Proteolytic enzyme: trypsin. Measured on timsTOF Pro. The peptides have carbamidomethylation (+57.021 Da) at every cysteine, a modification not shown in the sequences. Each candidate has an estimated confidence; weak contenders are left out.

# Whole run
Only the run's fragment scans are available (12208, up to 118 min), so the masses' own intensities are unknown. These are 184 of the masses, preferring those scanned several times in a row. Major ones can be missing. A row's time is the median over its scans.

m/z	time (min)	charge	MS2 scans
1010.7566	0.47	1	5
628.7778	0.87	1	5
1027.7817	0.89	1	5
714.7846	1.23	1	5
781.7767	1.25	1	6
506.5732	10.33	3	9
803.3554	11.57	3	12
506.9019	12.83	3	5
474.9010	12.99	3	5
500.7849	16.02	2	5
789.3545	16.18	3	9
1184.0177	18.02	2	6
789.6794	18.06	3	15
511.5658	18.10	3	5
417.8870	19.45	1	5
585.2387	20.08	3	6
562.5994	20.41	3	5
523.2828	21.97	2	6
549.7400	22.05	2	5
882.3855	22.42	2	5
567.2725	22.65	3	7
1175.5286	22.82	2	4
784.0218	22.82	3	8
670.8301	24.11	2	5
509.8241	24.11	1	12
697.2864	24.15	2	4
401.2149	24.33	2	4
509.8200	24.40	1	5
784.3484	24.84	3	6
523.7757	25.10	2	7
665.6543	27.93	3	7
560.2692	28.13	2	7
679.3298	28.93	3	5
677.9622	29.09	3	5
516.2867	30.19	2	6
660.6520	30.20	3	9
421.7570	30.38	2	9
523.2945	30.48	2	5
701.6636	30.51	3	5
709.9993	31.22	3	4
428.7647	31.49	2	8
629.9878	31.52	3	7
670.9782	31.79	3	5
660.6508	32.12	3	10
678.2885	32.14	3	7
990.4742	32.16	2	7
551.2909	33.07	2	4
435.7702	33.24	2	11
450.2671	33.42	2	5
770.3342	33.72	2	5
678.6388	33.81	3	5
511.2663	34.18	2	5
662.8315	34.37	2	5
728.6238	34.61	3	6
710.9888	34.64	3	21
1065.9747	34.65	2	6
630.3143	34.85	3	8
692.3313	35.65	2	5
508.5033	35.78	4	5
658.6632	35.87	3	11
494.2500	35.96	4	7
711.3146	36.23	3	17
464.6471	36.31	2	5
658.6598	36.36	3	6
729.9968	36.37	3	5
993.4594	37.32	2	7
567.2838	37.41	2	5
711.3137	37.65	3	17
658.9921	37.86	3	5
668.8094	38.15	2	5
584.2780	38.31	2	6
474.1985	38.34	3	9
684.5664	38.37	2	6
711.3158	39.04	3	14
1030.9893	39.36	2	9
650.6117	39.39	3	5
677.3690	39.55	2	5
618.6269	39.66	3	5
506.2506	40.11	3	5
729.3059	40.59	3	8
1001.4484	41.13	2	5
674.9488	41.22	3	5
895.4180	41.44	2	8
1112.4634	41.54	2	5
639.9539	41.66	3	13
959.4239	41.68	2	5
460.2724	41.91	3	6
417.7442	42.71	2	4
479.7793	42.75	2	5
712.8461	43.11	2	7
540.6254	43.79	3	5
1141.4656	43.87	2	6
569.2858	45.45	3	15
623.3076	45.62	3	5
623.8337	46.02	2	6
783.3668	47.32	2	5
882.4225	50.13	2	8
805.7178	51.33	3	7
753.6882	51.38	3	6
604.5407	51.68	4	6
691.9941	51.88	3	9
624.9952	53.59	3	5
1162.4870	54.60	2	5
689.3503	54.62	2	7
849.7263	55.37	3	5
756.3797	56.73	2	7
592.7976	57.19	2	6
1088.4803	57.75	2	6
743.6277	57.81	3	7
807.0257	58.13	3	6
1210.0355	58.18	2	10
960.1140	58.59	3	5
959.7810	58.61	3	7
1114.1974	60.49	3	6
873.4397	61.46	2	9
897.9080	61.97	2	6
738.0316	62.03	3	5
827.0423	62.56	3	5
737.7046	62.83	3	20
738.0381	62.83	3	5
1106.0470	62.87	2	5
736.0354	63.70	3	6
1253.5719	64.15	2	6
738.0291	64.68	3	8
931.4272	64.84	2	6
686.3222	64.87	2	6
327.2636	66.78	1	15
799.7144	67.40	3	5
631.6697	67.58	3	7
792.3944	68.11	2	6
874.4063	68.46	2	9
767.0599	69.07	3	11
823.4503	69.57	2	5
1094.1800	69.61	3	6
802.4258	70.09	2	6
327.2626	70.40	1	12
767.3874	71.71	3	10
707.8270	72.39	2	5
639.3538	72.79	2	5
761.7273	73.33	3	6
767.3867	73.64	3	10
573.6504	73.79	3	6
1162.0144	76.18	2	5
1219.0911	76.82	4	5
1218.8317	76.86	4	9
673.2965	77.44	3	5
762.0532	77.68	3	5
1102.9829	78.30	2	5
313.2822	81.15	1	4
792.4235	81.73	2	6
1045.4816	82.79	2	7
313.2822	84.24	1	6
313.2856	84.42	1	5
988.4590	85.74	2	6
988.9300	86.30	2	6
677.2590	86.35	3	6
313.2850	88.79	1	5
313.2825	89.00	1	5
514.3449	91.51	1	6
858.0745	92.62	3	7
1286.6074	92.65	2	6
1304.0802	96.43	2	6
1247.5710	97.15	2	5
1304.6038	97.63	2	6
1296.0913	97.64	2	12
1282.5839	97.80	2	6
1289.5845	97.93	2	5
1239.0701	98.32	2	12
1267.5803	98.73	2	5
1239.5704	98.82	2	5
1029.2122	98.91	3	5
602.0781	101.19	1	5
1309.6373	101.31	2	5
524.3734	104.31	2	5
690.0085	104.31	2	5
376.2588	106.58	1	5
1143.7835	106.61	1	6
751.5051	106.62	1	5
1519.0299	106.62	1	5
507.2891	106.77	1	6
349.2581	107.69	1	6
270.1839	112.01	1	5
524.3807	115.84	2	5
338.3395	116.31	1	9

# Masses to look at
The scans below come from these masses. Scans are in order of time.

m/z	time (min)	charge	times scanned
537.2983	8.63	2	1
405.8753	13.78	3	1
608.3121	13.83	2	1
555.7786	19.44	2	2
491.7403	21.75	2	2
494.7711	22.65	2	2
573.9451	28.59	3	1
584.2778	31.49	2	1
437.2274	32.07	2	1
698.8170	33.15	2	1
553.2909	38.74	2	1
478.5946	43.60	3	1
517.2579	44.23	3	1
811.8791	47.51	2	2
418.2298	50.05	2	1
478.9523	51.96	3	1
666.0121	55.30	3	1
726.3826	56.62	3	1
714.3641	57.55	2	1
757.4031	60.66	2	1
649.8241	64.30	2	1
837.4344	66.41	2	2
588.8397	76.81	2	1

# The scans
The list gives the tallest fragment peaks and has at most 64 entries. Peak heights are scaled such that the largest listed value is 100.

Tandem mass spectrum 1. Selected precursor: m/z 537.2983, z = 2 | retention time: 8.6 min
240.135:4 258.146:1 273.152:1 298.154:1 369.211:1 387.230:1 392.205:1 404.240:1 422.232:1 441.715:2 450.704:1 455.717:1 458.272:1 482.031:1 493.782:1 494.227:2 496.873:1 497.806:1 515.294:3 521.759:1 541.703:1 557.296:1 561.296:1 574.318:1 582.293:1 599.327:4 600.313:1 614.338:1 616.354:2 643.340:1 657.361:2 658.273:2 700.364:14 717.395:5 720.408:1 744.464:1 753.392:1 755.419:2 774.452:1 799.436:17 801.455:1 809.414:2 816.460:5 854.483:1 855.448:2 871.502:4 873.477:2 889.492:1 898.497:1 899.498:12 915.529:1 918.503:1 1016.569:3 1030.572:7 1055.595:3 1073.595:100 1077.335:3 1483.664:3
Matched peaks: 1073.595 (precursor); 799.436 (y7-NH3); 700.364 (y6-NH3); 899.498 (b9); 816.460 (y7); 717.395 (y6); 871.502 (a9); 599.327 (y5-NH3); 240.135 (b3-H2O); 1016.569 (y9); 616.354 (y5); 458.272 (y8(2+)); 915.529 (y8); 258.146 (b3); 898.497 (y8-NH3)
Possible peptides:
- GTVVTGRVER (0.95)

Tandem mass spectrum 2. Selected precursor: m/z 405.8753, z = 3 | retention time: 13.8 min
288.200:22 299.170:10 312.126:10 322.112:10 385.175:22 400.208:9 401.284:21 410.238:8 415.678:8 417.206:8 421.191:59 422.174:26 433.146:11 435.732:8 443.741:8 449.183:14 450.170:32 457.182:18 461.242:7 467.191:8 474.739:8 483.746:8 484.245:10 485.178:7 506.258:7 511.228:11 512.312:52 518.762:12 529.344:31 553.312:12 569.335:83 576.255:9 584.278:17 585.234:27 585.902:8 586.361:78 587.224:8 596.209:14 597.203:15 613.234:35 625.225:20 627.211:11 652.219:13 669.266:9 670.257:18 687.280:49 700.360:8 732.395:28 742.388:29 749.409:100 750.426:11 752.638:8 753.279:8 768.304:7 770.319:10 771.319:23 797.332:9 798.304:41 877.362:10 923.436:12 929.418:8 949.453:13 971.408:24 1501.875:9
Matched peaks: 749.409 (y6); 569.335 (y5-NH3); 586.361 (y5); 512.312 (y4-NH3); 687.280 (b6); 798.304 (b7-NH3); 613.234 (b5-NH3); 450.170 (b4-NH3); 529.344 (y4); 732.395 (y6-NH3); 288.200 (y2); 401.284 (y3); 670.257 (b6-NH3); 449.183 (b4-H2O); 312.126 (b3-H2O); 299.170 (internal GQI); 400.208 (precursor-NH3(3+)); 669.266 (b6-H2O); 797.332 (b7-H2O); 443.741 (y7(2+)); 467.191 (b4)
Possible peptides:
- QSNHYGQIIR (0.99)

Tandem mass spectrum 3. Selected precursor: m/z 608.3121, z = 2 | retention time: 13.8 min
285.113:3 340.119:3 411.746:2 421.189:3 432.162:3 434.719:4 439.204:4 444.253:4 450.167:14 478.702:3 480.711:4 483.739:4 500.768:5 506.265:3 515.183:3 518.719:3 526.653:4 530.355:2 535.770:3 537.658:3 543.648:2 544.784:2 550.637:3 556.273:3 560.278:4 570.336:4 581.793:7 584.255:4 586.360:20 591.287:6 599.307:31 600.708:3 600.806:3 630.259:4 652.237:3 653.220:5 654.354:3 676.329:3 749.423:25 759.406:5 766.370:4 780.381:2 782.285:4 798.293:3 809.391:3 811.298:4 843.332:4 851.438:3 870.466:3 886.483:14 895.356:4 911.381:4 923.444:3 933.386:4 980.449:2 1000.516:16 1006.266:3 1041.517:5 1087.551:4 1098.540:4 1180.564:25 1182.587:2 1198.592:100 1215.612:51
Matched peaks: 1215.612 (precursor); 599.307 (precursor-H2O(2+)); 749.423 (y6); 586.360 (y5); 1000.516 (y8); 450.167 (b4-NH3); 886.483 (y7); 500.768 (y8(2+)); 1041.517 (b9); 1087.551 (y9); 911.381 (b8-NH3); 630.259 (b5); 535.770 (y9-NH3(2+))
Possible peptides:
- QSNHYGQIIR (0.99)

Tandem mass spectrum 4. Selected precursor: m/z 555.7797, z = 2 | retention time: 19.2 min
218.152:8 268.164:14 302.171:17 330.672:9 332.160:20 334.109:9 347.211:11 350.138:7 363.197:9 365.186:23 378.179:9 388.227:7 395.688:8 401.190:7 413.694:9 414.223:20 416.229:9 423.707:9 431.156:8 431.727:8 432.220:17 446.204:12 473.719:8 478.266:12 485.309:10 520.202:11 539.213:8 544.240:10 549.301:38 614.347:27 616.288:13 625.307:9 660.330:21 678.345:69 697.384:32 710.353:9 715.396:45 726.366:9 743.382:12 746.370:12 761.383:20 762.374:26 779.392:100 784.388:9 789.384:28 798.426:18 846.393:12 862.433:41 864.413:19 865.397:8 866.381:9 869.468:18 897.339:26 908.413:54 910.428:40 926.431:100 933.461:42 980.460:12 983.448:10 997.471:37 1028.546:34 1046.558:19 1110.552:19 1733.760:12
Matched peaks: 779.392 (y7); 926.431 (y8); 678.345 (y6); 908.413 (y8-H2O); 715.396 (y7-CH4SO); 933.461 (y9-CH4SO); 862.433 (y8-CH4SO); 549.301 (y5); 997.471 (y9); 614.347 (y6-CH4SO); 762.374 (y7-NH3); 365.186 (y3); 660.330 (y6-H2O); 761.383 (y7-H2O); 332.160 (b3); 1110.552 (precursor); 268.164 (b3-CH4SO); 478.266 (y4); 980.460 (y9-NH3); 746.370 (b7); 485.309 (y5-CH4SO); 544.240 (b5-H2O); 330.672 (y6-H2O(2+)); 218.152 (y2)
Possible peptides:
- LAM(+15.99)TEAIM(+15.99)AK (0.99)

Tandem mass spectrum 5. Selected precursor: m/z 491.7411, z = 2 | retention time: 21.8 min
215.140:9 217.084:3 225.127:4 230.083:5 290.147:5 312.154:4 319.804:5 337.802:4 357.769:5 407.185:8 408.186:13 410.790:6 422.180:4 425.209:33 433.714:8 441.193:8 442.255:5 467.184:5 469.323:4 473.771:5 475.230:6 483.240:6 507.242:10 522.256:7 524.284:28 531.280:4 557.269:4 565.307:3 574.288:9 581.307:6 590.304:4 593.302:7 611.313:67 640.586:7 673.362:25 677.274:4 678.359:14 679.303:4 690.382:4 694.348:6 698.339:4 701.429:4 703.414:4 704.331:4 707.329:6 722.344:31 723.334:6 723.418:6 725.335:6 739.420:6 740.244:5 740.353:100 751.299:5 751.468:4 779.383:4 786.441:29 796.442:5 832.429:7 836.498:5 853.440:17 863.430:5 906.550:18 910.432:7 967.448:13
Matched peaks: 740.353 (y6); 611.313 (y5); 425.209 (y3); 722.344 (y6-H2O); 524.284 (y4); 853.440 (y7); 408.186 (y3-NH3); 215.140 (a2); 441.193 (b4-H2O); 593.302 (y5-H2O); 483.240 (precursor-NH3(2+)); 723.334 (y6-NH3); 225.127 (b2-H2O)
Possible peptides:
- EIESVYSR (0.99)

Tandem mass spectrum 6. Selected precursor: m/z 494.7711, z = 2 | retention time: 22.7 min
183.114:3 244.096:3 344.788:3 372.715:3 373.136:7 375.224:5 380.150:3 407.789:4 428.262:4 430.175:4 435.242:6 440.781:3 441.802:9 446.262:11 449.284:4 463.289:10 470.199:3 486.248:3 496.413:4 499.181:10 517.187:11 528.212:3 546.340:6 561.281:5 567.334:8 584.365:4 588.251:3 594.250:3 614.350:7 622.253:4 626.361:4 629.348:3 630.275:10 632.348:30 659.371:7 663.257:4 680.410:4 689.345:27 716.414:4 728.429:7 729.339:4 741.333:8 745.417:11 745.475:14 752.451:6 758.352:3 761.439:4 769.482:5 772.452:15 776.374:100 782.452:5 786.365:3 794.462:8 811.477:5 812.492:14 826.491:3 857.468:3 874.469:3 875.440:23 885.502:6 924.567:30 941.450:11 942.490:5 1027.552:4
Matched peaks: 776.374 (y8); 689.345 (y7); 875.440 (y9); 446.262 (y4); 373.136 (internal ADAD); 561.281 (y5); 375.224 (y3); 729.339 (b8); 486.248 (precursor-NH3(2+))
Possible peptides:
- LVSGADADIK (0.99)

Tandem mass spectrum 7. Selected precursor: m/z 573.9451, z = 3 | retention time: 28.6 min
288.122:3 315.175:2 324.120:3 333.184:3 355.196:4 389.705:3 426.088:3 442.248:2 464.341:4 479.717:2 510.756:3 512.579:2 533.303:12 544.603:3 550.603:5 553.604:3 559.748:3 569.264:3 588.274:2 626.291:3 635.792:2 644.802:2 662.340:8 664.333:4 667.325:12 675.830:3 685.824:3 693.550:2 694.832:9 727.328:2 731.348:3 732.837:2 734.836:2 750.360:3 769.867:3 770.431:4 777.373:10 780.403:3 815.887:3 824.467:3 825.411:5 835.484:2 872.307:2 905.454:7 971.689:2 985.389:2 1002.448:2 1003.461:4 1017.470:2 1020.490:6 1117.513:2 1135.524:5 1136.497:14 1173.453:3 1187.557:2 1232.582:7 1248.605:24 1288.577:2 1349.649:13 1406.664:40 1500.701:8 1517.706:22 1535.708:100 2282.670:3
Matched peaks: 1535.708 (y14); 1406.664 (y13); 1248.605 (y11); 1517.706 (y14-H2O); 1349.649 (y12); 533.303 (y5); 777.373 (y7); 694.832 (y13-H2O(2+)); 662.340 (y6); 905.454 (y8); 1020.490 (y9); 1135.524 (y10); 1003.461 (y9-NH3); 685.824 (b13-NH3(2+)); 510.756 (y9(2+)); 815.887 (y15-H2O(2+)); 559.748 (y10-NH3(2+)); 333.184 (y3); 644.802 (b12(2+)); 512.579 (y14(3+)); 635.792 (b12-H2O(2+)); 1117.513 (y10-H2O); 315.175 (y3-H2O); 1288.577 (b12); 1187.557 (b11)
Possible peptides:
- AIEGTLDDKDETVASR (0.99)

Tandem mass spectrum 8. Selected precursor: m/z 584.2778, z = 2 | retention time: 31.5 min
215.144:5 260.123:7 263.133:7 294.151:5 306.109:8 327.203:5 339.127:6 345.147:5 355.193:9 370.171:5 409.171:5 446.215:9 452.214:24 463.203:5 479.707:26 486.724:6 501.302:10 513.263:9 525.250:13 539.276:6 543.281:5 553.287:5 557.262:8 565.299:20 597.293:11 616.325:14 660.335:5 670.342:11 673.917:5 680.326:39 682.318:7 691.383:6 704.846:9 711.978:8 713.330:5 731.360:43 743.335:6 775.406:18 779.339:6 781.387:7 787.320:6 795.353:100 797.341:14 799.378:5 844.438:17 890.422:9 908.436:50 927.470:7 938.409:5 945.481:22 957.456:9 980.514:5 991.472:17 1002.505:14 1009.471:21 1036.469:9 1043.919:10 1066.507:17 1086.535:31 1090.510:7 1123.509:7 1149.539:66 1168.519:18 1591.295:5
Matched peaks: 795.353 (y7); 908.436 (y8); 680.326 (y6); 452.214 (y4); 945.481 (y9-CH4SO); 565.299 (y5); 844.438 (y8-CH4SO); 991.472 (y9-H2O); 1066.507 (y10); 1002.505 (y10-CH4SO); 616.325 (y6-CH4SO); 501.302 (y5-CH4SO); 890.422 (y8-H2O); 355.193 (b4-H2O); 306.109 (internal TGM(+15.99)); 260.123 (b3); 799.378 (b8-H2O)
Possible peptides:
- TGTIDDLTGM(+15.99)K (0.99)

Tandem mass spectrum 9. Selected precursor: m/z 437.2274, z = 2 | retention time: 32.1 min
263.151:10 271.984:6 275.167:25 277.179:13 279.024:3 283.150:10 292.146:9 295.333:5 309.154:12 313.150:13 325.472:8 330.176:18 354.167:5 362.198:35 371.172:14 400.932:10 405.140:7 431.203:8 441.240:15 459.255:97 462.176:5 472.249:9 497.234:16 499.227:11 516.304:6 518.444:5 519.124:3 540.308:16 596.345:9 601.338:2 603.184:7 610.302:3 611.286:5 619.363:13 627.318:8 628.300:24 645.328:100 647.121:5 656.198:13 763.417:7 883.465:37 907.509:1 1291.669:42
Matched peaks: 645.328 (y5); 459.255 (y4); 362.198 (y3); 275.167 (y2); 628.300 (y5-NH3); 441.240 (y4-H2O); 371.172 (internal WPS); 313.150 (internal PSQ); 499.227 (internal WPSQ); 627.318 (y5-H2O)
Possible peptides:
- DIWPSQK (0.70)

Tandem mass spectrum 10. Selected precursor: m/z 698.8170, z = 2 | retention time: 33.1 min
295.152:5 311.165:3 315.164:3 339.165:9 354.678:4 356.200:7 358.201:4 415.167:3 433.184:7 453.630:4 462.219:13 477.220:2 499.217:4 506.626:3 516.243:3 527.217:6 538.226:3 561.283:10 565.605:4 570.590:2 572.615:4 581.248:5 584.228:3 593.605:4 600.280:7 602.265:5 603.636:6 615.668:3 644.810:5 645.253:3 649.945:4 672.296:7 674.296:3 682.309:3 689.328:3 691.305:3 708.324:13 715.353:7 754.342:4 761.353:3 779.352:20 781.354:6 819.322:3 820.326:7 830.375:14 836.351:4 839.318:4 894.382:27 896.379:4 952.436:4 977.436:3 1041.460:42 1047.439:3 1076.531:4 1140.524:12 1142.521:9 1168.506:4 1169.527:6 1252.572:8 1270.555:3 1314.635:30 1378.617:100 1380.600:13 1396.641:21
Matched peaks: 1041.460 (y9); 894.382 (y8); 1396.641 (precursor); 779.352 (y7); 462.219 (y4); 708.324 (y6); 1140.524 (y10); 561.283 (y5); 339.165 (b3-NH3); 600.280 (b5-H2O); 672.296 (b6-NH3); 836.351 (b7); 1076.531 (y10-CH4SO); 315.164 (y3-H2O); 761.353 (y7-H2O); 691.305 (y6-NH3); 1047.439 (b9-NH3); 819.322 (b7-NH3); 689.328 (b6)
Possible peptides:
- QQVFDAM(+15.99)VEEGK (0.99)

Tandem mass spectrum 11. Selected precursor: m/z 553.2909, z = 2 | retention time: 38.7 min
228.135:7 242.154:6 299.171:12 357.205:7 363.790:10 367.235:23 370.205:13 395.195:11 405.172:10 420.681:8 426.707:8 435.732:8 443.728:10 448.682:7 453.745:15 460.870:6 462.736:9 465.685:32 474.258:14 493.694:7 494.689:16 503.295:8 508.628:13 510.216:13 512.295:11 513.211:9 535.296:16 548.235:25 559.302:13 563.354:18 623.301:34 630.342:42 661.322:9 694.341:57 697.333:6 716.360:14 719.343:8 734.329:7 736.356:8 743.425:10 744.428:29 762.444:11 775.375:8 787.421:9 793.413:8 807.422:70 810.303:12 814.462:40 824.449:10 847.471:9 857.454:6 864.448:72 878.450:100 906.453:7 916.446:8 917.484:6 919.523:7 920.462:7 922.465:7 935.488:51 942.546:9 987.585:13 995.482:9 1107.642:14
Matched peaks: 878.450 (y8); 807.422 (y7); 694.341 (y6); 630.342 (y6-CH4SO); 814.462 (y8-CH4SO); 623.301 (y5); 510.216 (y4); 559.302 (y5-CH4SO); 299.171 (b4); 395.195 (y3); 743.425 (y7-CH4SO); 228.135 (b3)
Possible peptides:
- AGVALALDTM(+15.99)K (0.99)

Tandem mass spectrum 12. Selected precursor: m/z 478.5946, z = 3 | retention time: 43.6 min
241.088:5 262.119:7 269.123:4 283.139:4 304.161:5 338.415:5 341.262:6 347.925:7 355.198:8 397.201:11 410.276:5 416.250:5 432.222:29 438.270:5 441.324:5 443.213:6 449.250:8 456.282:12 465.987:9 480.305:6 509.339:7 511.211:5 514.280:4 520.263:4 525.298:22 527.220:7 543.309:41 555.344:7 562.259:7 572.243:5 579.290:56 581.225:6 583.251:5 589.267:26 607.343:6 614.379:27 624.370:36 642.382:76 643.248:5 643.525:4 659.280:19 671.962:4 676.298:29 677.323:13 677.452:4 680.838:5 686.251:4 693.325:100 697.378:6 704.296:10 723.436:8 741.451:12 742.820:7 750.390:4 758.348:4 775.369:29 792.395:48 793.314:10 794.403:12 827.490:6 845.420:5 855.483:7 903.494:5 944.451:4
Matched peaks: 693.325 (y5); 642.382 (b6); 579.290 (y4); 792.395 (y6); 543.309 (b5); 624.370 (b6-H2O); 775.369 (y6-NH3); 432.222 (y3); 676.298 (y5-NH3); 525.298 (b5-H2O); 456.282 (b4); 741.451 (b7); 723.436 (b7-H2O); 262.119 (internal NF); 855.483 (b8); 562.259 (y4-NH3); 438.270 (b4-H2O); 304.161 (y2)
Possible peptides:
- KLVDSVVNFQER (0.99)

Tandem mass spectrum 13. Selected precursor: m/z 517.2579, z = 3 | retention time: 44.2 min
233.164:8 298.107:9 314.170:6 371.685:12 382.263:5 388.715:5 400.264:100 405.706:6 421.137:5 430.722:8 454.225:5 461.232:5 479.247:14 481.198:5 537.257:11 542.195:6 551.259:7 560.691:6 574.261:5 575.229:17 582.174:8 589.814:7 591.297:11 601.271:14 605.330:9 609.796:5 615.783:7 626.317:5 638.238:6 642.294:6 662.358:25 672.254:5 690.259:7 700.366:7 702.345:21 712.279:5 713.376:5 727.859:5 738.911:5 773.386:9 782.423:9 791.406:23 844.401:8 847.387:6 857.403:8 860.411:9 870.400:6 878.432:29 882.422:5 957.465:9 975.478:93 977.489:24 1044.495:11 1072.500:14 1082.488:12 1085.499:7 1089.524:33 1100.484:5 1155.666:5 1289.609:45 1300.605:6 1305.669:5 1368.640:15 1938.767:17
Matched peaks: 400.264 (y3); 975.478 (y8); 1289.609 (y11); 1089.524 (y9); 878.432 (y7); 662.358 (y5); 791.406 (y6); 702.345 (b12(2+)); 601.271 (y10-NH3(2+)); 1072.500 (y9-NH3); 479.247 (y8-H2O(2+)); 860.411 (y7-H2O); 957.465 (y8-H2O); 773.386 (y6-H2O); 233.164 (a2); 430.722 (y7-H2O(2+)); 314.170 (internal LAE); 870.400 (b8-H2O); 461.232 (b4); 609.796 (y10(2+))
Possible peptides:
- FLAENPSEFDPRK (0.99)

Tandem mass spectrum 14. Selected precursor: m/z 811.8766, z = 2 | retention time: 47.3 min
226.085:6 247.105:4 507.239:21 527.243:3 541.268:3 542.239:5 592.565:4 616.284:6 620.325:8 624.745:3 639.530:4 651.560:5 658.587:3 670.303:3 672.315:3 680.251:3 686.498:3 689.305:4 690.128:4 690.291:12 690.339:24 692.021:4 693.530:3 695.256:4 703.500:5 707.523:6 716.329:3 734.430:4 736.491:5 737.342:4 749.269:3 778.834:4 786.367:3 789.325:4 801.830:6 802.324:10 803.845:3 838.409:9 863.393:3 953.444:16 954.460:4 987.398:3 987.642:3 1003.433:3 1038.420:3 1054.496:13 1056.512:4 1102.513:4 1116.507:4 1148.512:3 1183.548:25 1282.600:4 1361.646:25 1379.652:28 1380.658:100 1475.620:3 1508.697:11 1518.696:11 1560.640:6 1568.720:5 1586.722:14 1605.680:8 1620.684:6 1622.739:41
Matched peaks: 1622.739 (precursor); 1379.652 (y13); 1183.548 (y11); 1361.646 (y13-H2O); 690.339 (y13(2+)); 507.239 (y5); 953.444 (y9); 1054.496 (y10); 1508.697 (y14); 838.409 (y8); 620.325 (y6); 226.085 (b2-H2O); 542.239 (internal PVETD); 1116.507 (b10); 689.305 (internal PVETDF); 1282.600 (y12); 1003.433 (b9); 670.303 (b6)
Possible peptides:
- NEPVETDFAIGSESK (0.99)

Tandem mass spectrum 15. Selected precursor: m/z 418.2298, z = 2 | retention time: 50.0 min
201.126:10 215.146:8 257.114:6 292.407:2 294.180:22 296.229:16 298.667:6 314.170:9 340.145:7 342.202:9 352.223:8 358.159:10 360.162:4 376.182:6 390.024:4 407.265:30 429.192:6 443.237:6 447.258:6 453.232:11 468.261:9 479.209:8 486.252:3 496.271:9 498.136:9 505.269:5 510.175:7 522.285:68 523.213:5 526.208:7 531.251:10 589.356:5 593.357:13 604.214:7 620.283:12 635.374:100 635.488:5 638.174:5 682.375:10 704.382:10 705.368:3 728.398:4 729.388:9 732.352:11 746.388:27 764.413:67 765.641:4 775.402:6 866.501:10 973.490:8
Matched peaks: 635.374 (y5); 522.285 (y4); 764.413 (y6); 407.265 (y3); 294.180 (y2); 358.159 (internal ELD); 314.170 (b3); 342.202 (internal LDL); 429.192 (b4); 376.182 (internal DLF); 505.269 (y4-NH3)
Possible peptides:
- AELDLFK (0.98)

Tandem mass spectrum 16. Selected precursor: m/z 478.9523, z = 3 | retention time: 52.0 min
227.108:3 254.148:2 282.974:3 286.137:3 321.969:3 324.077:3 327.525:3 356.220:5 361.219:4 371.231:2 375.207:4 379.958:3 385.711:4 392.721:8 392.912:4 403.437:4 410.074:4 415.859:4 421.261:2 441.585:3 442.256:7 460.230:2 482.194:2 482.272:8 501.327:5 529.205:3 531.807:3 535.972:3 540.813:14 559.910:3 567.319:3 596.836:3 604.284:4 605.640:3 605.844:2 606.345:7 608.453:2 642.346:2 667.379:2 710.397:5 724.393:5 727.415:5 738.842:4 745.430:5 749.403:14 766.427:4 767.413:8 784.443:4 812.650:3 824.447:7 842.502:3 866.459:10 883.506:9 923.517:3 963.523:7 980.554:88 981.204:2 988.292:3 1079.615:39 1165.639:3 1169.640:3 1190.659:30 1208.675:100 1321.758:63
Matched peaks: 1208.675 (y11); 980.554 (y9); 1321.758 (y12); 1079.615 (y10); 1190.659 (y11-H2O); 883.506 (y8); 767.413 (y7-NH3); 392.721 (y7(2+)); 482.272 (y9-NH3(2+)); 963.523 (y9-NH3); 442.256 (y8(2+)); 501.327 (y4); 710.397 (y6-NH3); 727.415 (y6); 356.220 (b3); 784.443 (y7); 766.427 (y7-H2O); 531.807 (y10-NH3(2+)); 254.148 (internal PVG)
Possible peptides:
- ILEVPVGPELRGR (0.99)

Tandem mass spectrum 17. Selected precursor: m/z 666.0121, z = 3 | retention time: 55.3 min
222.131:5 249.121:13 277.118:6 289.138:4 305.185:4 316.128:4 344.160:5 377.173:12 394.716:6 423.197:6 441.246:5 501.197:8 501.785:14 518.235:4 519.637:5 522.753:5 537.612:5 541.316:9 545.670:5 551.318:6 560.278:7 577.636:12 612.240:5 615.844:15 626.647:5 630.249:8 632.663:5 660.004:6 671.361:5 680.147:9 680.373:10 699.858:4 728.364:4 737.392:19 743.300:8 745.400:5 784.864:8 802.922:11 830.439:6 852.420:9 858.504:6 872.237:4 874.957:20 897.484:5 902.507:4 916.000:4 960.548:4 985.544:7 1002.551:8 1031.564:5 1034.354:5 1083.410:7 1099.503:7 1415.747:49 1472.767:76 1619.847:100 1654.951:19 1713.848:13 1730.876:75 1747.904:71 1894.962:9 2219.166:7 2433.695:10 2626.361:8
Matched peaks: 1619.847 (y15); 1472.767 (y14); 1730.876 (y16-NH3); 1747.904 (y16); 1415.747 (y13); 615.844 (y11(2+)); 501.785 (y9(2+)); 249.121 (b2); 377.173 (b3); 1894.962 (y17); 541.316 (y5-NH3); 1002.551 (y9); 985.544 (y9-NH3); 423.197 (internal FQF); 551.318 (y10(2+)); 394.716 (y7(2+)); 660.004 (precursor-H2O(3+)); 671.361 (y12-NH3(2+)); 699.858 (y13-NH3(2+))
Possible peptides:
- TFQFGGQEVTIETGRVAR (0.99)

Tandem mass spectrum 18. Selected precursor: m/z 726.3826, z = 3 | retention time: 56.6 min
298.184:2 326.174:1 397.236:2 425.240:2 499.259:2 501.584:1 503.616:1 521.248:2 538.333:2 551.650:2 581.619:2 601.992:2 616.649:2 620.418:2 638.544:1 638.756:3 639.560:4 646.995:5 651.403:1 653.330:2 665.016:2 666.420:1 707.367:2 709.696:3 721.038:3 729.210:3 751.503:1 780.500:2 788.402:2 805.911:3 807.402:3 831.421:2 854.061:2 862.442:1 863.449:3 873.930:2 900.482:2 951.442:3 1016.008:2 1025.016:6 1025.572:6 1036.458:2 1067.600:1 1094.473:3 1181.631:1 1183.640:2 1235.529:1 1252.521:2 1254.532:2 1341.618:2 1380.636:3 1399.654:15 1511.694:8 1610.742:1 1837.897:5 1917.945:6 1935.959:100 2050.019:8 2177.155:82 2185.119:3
Matched peaks: 1935.959 (y17); 1511.694 (y13); 1025.016 (y18(2+)); 1917.945 (y17-H2O); 1380.636 (y12-H2O); 805.911 (y14(2+)); 425.240 (internal PDLV); 1016.008 (b18(2+)); 1341.618 (y11); 666.420 (b6); 862.442 (y15(2+)); 1181.631 (b11)
Possible peptides:
- KLPDLVLGTEDNRYSLSEK (0.90)

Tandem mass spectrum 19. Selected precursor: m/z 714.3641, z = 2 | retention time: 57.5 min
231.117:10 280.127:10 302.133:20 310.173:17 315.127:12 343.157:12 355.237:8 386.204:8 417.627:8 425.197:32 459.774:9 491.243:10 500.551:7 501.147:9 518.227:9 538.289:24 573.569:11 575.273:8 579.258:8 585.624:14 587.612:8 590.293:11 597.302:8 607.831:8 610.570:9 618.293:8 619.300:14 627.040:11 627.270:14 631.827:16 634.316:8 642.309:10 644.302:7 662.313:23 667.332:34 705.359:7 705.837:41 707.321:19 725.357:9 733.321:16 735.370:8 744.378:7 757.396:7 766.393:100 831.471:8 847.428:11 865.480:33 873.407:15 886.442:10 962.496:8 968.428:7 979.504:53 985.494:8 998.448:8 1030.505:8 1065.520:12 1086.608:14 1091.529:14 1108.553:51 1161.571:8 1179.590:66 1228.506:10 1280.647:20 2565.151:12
Matched peaks: 766.393 (y6); 1179.590 (y10); 979.504 (y8); 1108.553 (y9); 705.837 (precursor-NH3(2+)); 667.332 (y5); 865.480 (y7); 425.197 (y3); 538.289 (y4); 662.313 (b6); 1280.647 (y11); 302.133 (internal TAE); 310.173 (y2); 631.827 (y11-H2O(2+)); 873.407 (b8-NH3); 1091.529 (y9-NH3); 315.127 (internal AEN); 590.293 (y10(2+)); 231.117 (b2-H2O); 1161.571 (y10-H2O); 962.496 (y8-NH3); 985.494 (b9-H2O); 634.316 (a6); 644.302 (b6-H2O); 705.359 (precursor-H2O(2+))
Possible peptides:
- FTAENVVEIDYK (0.90)

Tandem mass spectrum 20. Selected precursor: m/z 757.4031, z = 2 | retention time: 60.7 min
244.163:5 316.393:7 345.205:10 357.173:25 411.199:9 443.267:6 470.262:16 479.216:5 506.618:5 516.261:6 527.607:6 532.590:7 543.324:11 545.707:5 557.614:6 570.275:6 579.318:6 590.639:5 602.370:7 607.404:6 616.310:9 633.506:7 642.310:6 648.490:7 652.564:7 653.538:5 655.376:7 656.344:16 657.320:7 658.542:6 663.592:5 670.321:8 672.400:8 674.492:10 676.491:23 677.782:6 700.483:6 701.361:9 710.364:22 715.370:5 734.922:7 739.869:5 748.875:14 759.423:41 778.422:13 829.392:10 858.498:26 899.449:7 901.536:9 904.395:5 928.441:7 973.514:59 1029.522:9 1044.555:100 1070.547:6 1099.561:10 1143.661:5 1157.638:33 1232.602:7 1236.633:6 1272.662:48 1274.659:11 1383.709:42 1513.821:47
Matched peaks: 1044.555 (y10); 973.514 (y9); 1272.662 (y12); 1383.709 (y13-NH3); 759.423 (y7); 1157.638 (y11); 858.498 (y8); 357.173 (b3); 470.262 (b4); 672.400 (y6); 655.376 (y6-NH3); 1070.547 (b10); 579.318 (y11(2+)); 244.163 (y2)
Possible peptides:
- LQDIADVSEVVTPK (0.99)

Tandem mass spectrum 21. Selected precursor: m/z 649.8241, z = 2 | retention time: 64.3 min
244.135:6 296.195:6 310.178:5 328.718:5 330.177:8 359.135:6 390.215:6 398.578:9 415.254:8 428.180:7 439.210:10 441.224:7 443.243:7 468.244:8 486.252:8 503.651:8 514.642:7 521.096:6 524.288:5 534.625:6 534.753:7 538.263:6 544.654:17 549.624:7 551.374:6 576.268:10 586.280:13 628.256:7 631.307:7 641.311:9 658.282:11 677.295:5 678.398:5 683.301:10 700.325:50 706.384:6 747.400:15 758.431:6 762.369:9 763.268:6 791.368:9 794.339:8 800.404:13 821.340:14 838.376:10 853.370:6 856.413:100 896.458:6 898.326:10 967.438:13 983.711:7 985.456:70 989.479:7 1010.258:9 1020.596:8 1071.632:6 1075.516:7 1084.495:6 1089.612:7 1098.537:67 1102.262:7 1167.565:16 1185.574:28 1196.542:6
Matched peaks: 856.413 (y7); 985.456 (y8); 1098.537 (y9); 700.325 (y5); 1185.574 (y10); 1167.565 (y10-H2O); 586.280 (y4); 967.438 (y8-H2O); 683.301 (y5-NH3); 439.210 (y3); 641.311 (precursor-NH3(2+)); 415.254 (a4); 989.479 (b9); 443.243 (b4); 296.195 (b3-H2O); 310.178 (y2)
Possible peptides:
- LSLEGVNFEYK (0.99)

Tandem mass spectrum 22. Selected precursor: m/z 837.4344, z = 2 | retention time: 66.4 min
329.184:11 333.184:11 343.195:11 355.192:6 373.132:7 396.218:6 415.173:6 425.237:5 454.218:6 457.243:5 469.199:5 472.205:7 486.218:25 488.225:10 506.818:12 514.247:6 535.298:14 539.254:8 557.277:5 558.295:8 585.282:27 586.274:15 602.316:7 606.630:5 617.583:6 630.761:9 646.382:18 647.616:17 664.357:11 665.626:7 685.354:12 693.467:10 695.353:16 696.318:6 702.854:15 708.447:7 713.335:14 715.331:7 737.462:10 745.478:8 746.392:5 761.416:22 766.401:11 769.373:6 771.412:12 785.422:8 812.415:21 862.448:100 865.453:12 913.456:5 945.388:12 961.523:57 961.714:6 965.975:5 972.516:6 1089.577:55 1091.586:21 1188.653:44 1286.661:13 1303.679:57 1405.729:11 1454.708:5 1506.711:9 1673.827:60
Matched peaks: 862.448 (y8); 1303.679 (y12); 961.523 (y9); 1089.577 (y10); 1188.653 (y11); 585.282 (b6); 486.218 (b5); 761.416 (y7); 812.415 (b8); 646.382 (y6); 713.335 (b7); 1286.661 (y12-NH3); 766.401 (y14(2+)); 333.184 (y3); 696.318 (b7-NH3); 913.456 (b9)
Possible peptides:
- AADIDVQVTDISLASR (0.99)

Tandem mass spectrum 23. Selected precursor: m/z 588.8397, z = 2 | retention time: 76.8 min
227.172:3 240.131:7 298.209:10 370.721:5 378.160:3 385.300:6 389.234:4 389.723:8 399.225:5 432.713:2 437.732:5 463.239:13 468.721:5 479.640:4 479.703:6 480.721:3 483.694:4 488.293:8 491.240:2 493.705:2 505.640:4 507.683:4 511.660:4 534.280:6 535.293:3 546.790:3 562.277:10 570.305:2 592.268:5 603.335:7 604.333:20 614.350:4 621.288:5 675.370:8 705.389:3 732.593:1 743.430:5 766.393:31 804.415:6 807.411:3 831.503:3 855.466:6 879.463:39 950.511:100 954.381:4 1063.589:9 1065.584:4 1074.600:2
Matched peaks: 950.511 (y8); 879.463 (y7); 766.393 (y6); 298.209 (b3); 1063.589 (y9); 488.293 (y4); 603.335 (y5); 389.234 (y3); 227.172 (b2); 378.160 (internal YDV)
Possible peptides:
- LLALYDVLEK (0.99)

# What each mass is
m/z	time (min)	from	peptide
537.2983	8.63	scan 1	GTVVTGRVER
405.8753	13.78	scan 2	QSNHYGQIIR
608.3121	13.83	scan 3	QSNHYGQIIR
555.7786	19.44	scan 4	LAM(+15.99)TEAIM(+15.99)AK
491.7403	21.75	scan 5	EIESVYSR
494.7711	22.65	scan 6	LVSGADADIK
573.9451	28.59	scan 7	AIEGTLDDKDETVASR
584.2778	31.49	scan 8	TGTIDDLTGM(+15.99)K
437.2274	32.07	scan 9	DIWPSQK (uncertain)
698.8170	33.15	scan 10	QQVFDAM(+15.99)VEEGK
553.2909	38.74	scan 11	AGVALALDTM(+15.99)K
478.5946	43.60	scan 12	KLVDSVVNFQER
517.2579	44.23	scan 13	FLAENPSEFDPRK
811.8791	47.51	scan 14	NEPVETDFAIGSESK
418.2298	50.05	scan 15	AELDLFK
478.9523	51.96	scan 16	ILEVPVGPELRGR
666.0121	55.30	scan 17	TFQFGGQEVTIETGRVAR
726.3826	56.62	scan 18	KLPDLVLGTEDNRYSLSEK
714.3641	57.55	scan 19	FTAENVVEIDYK
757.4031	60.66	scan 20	LQDIADVSEVVTPK
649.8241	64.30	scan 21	LSLEGVNFEYK
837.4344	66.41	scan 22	AADIDVQVTDISLASR
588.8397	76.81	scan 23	LLALYDVLEK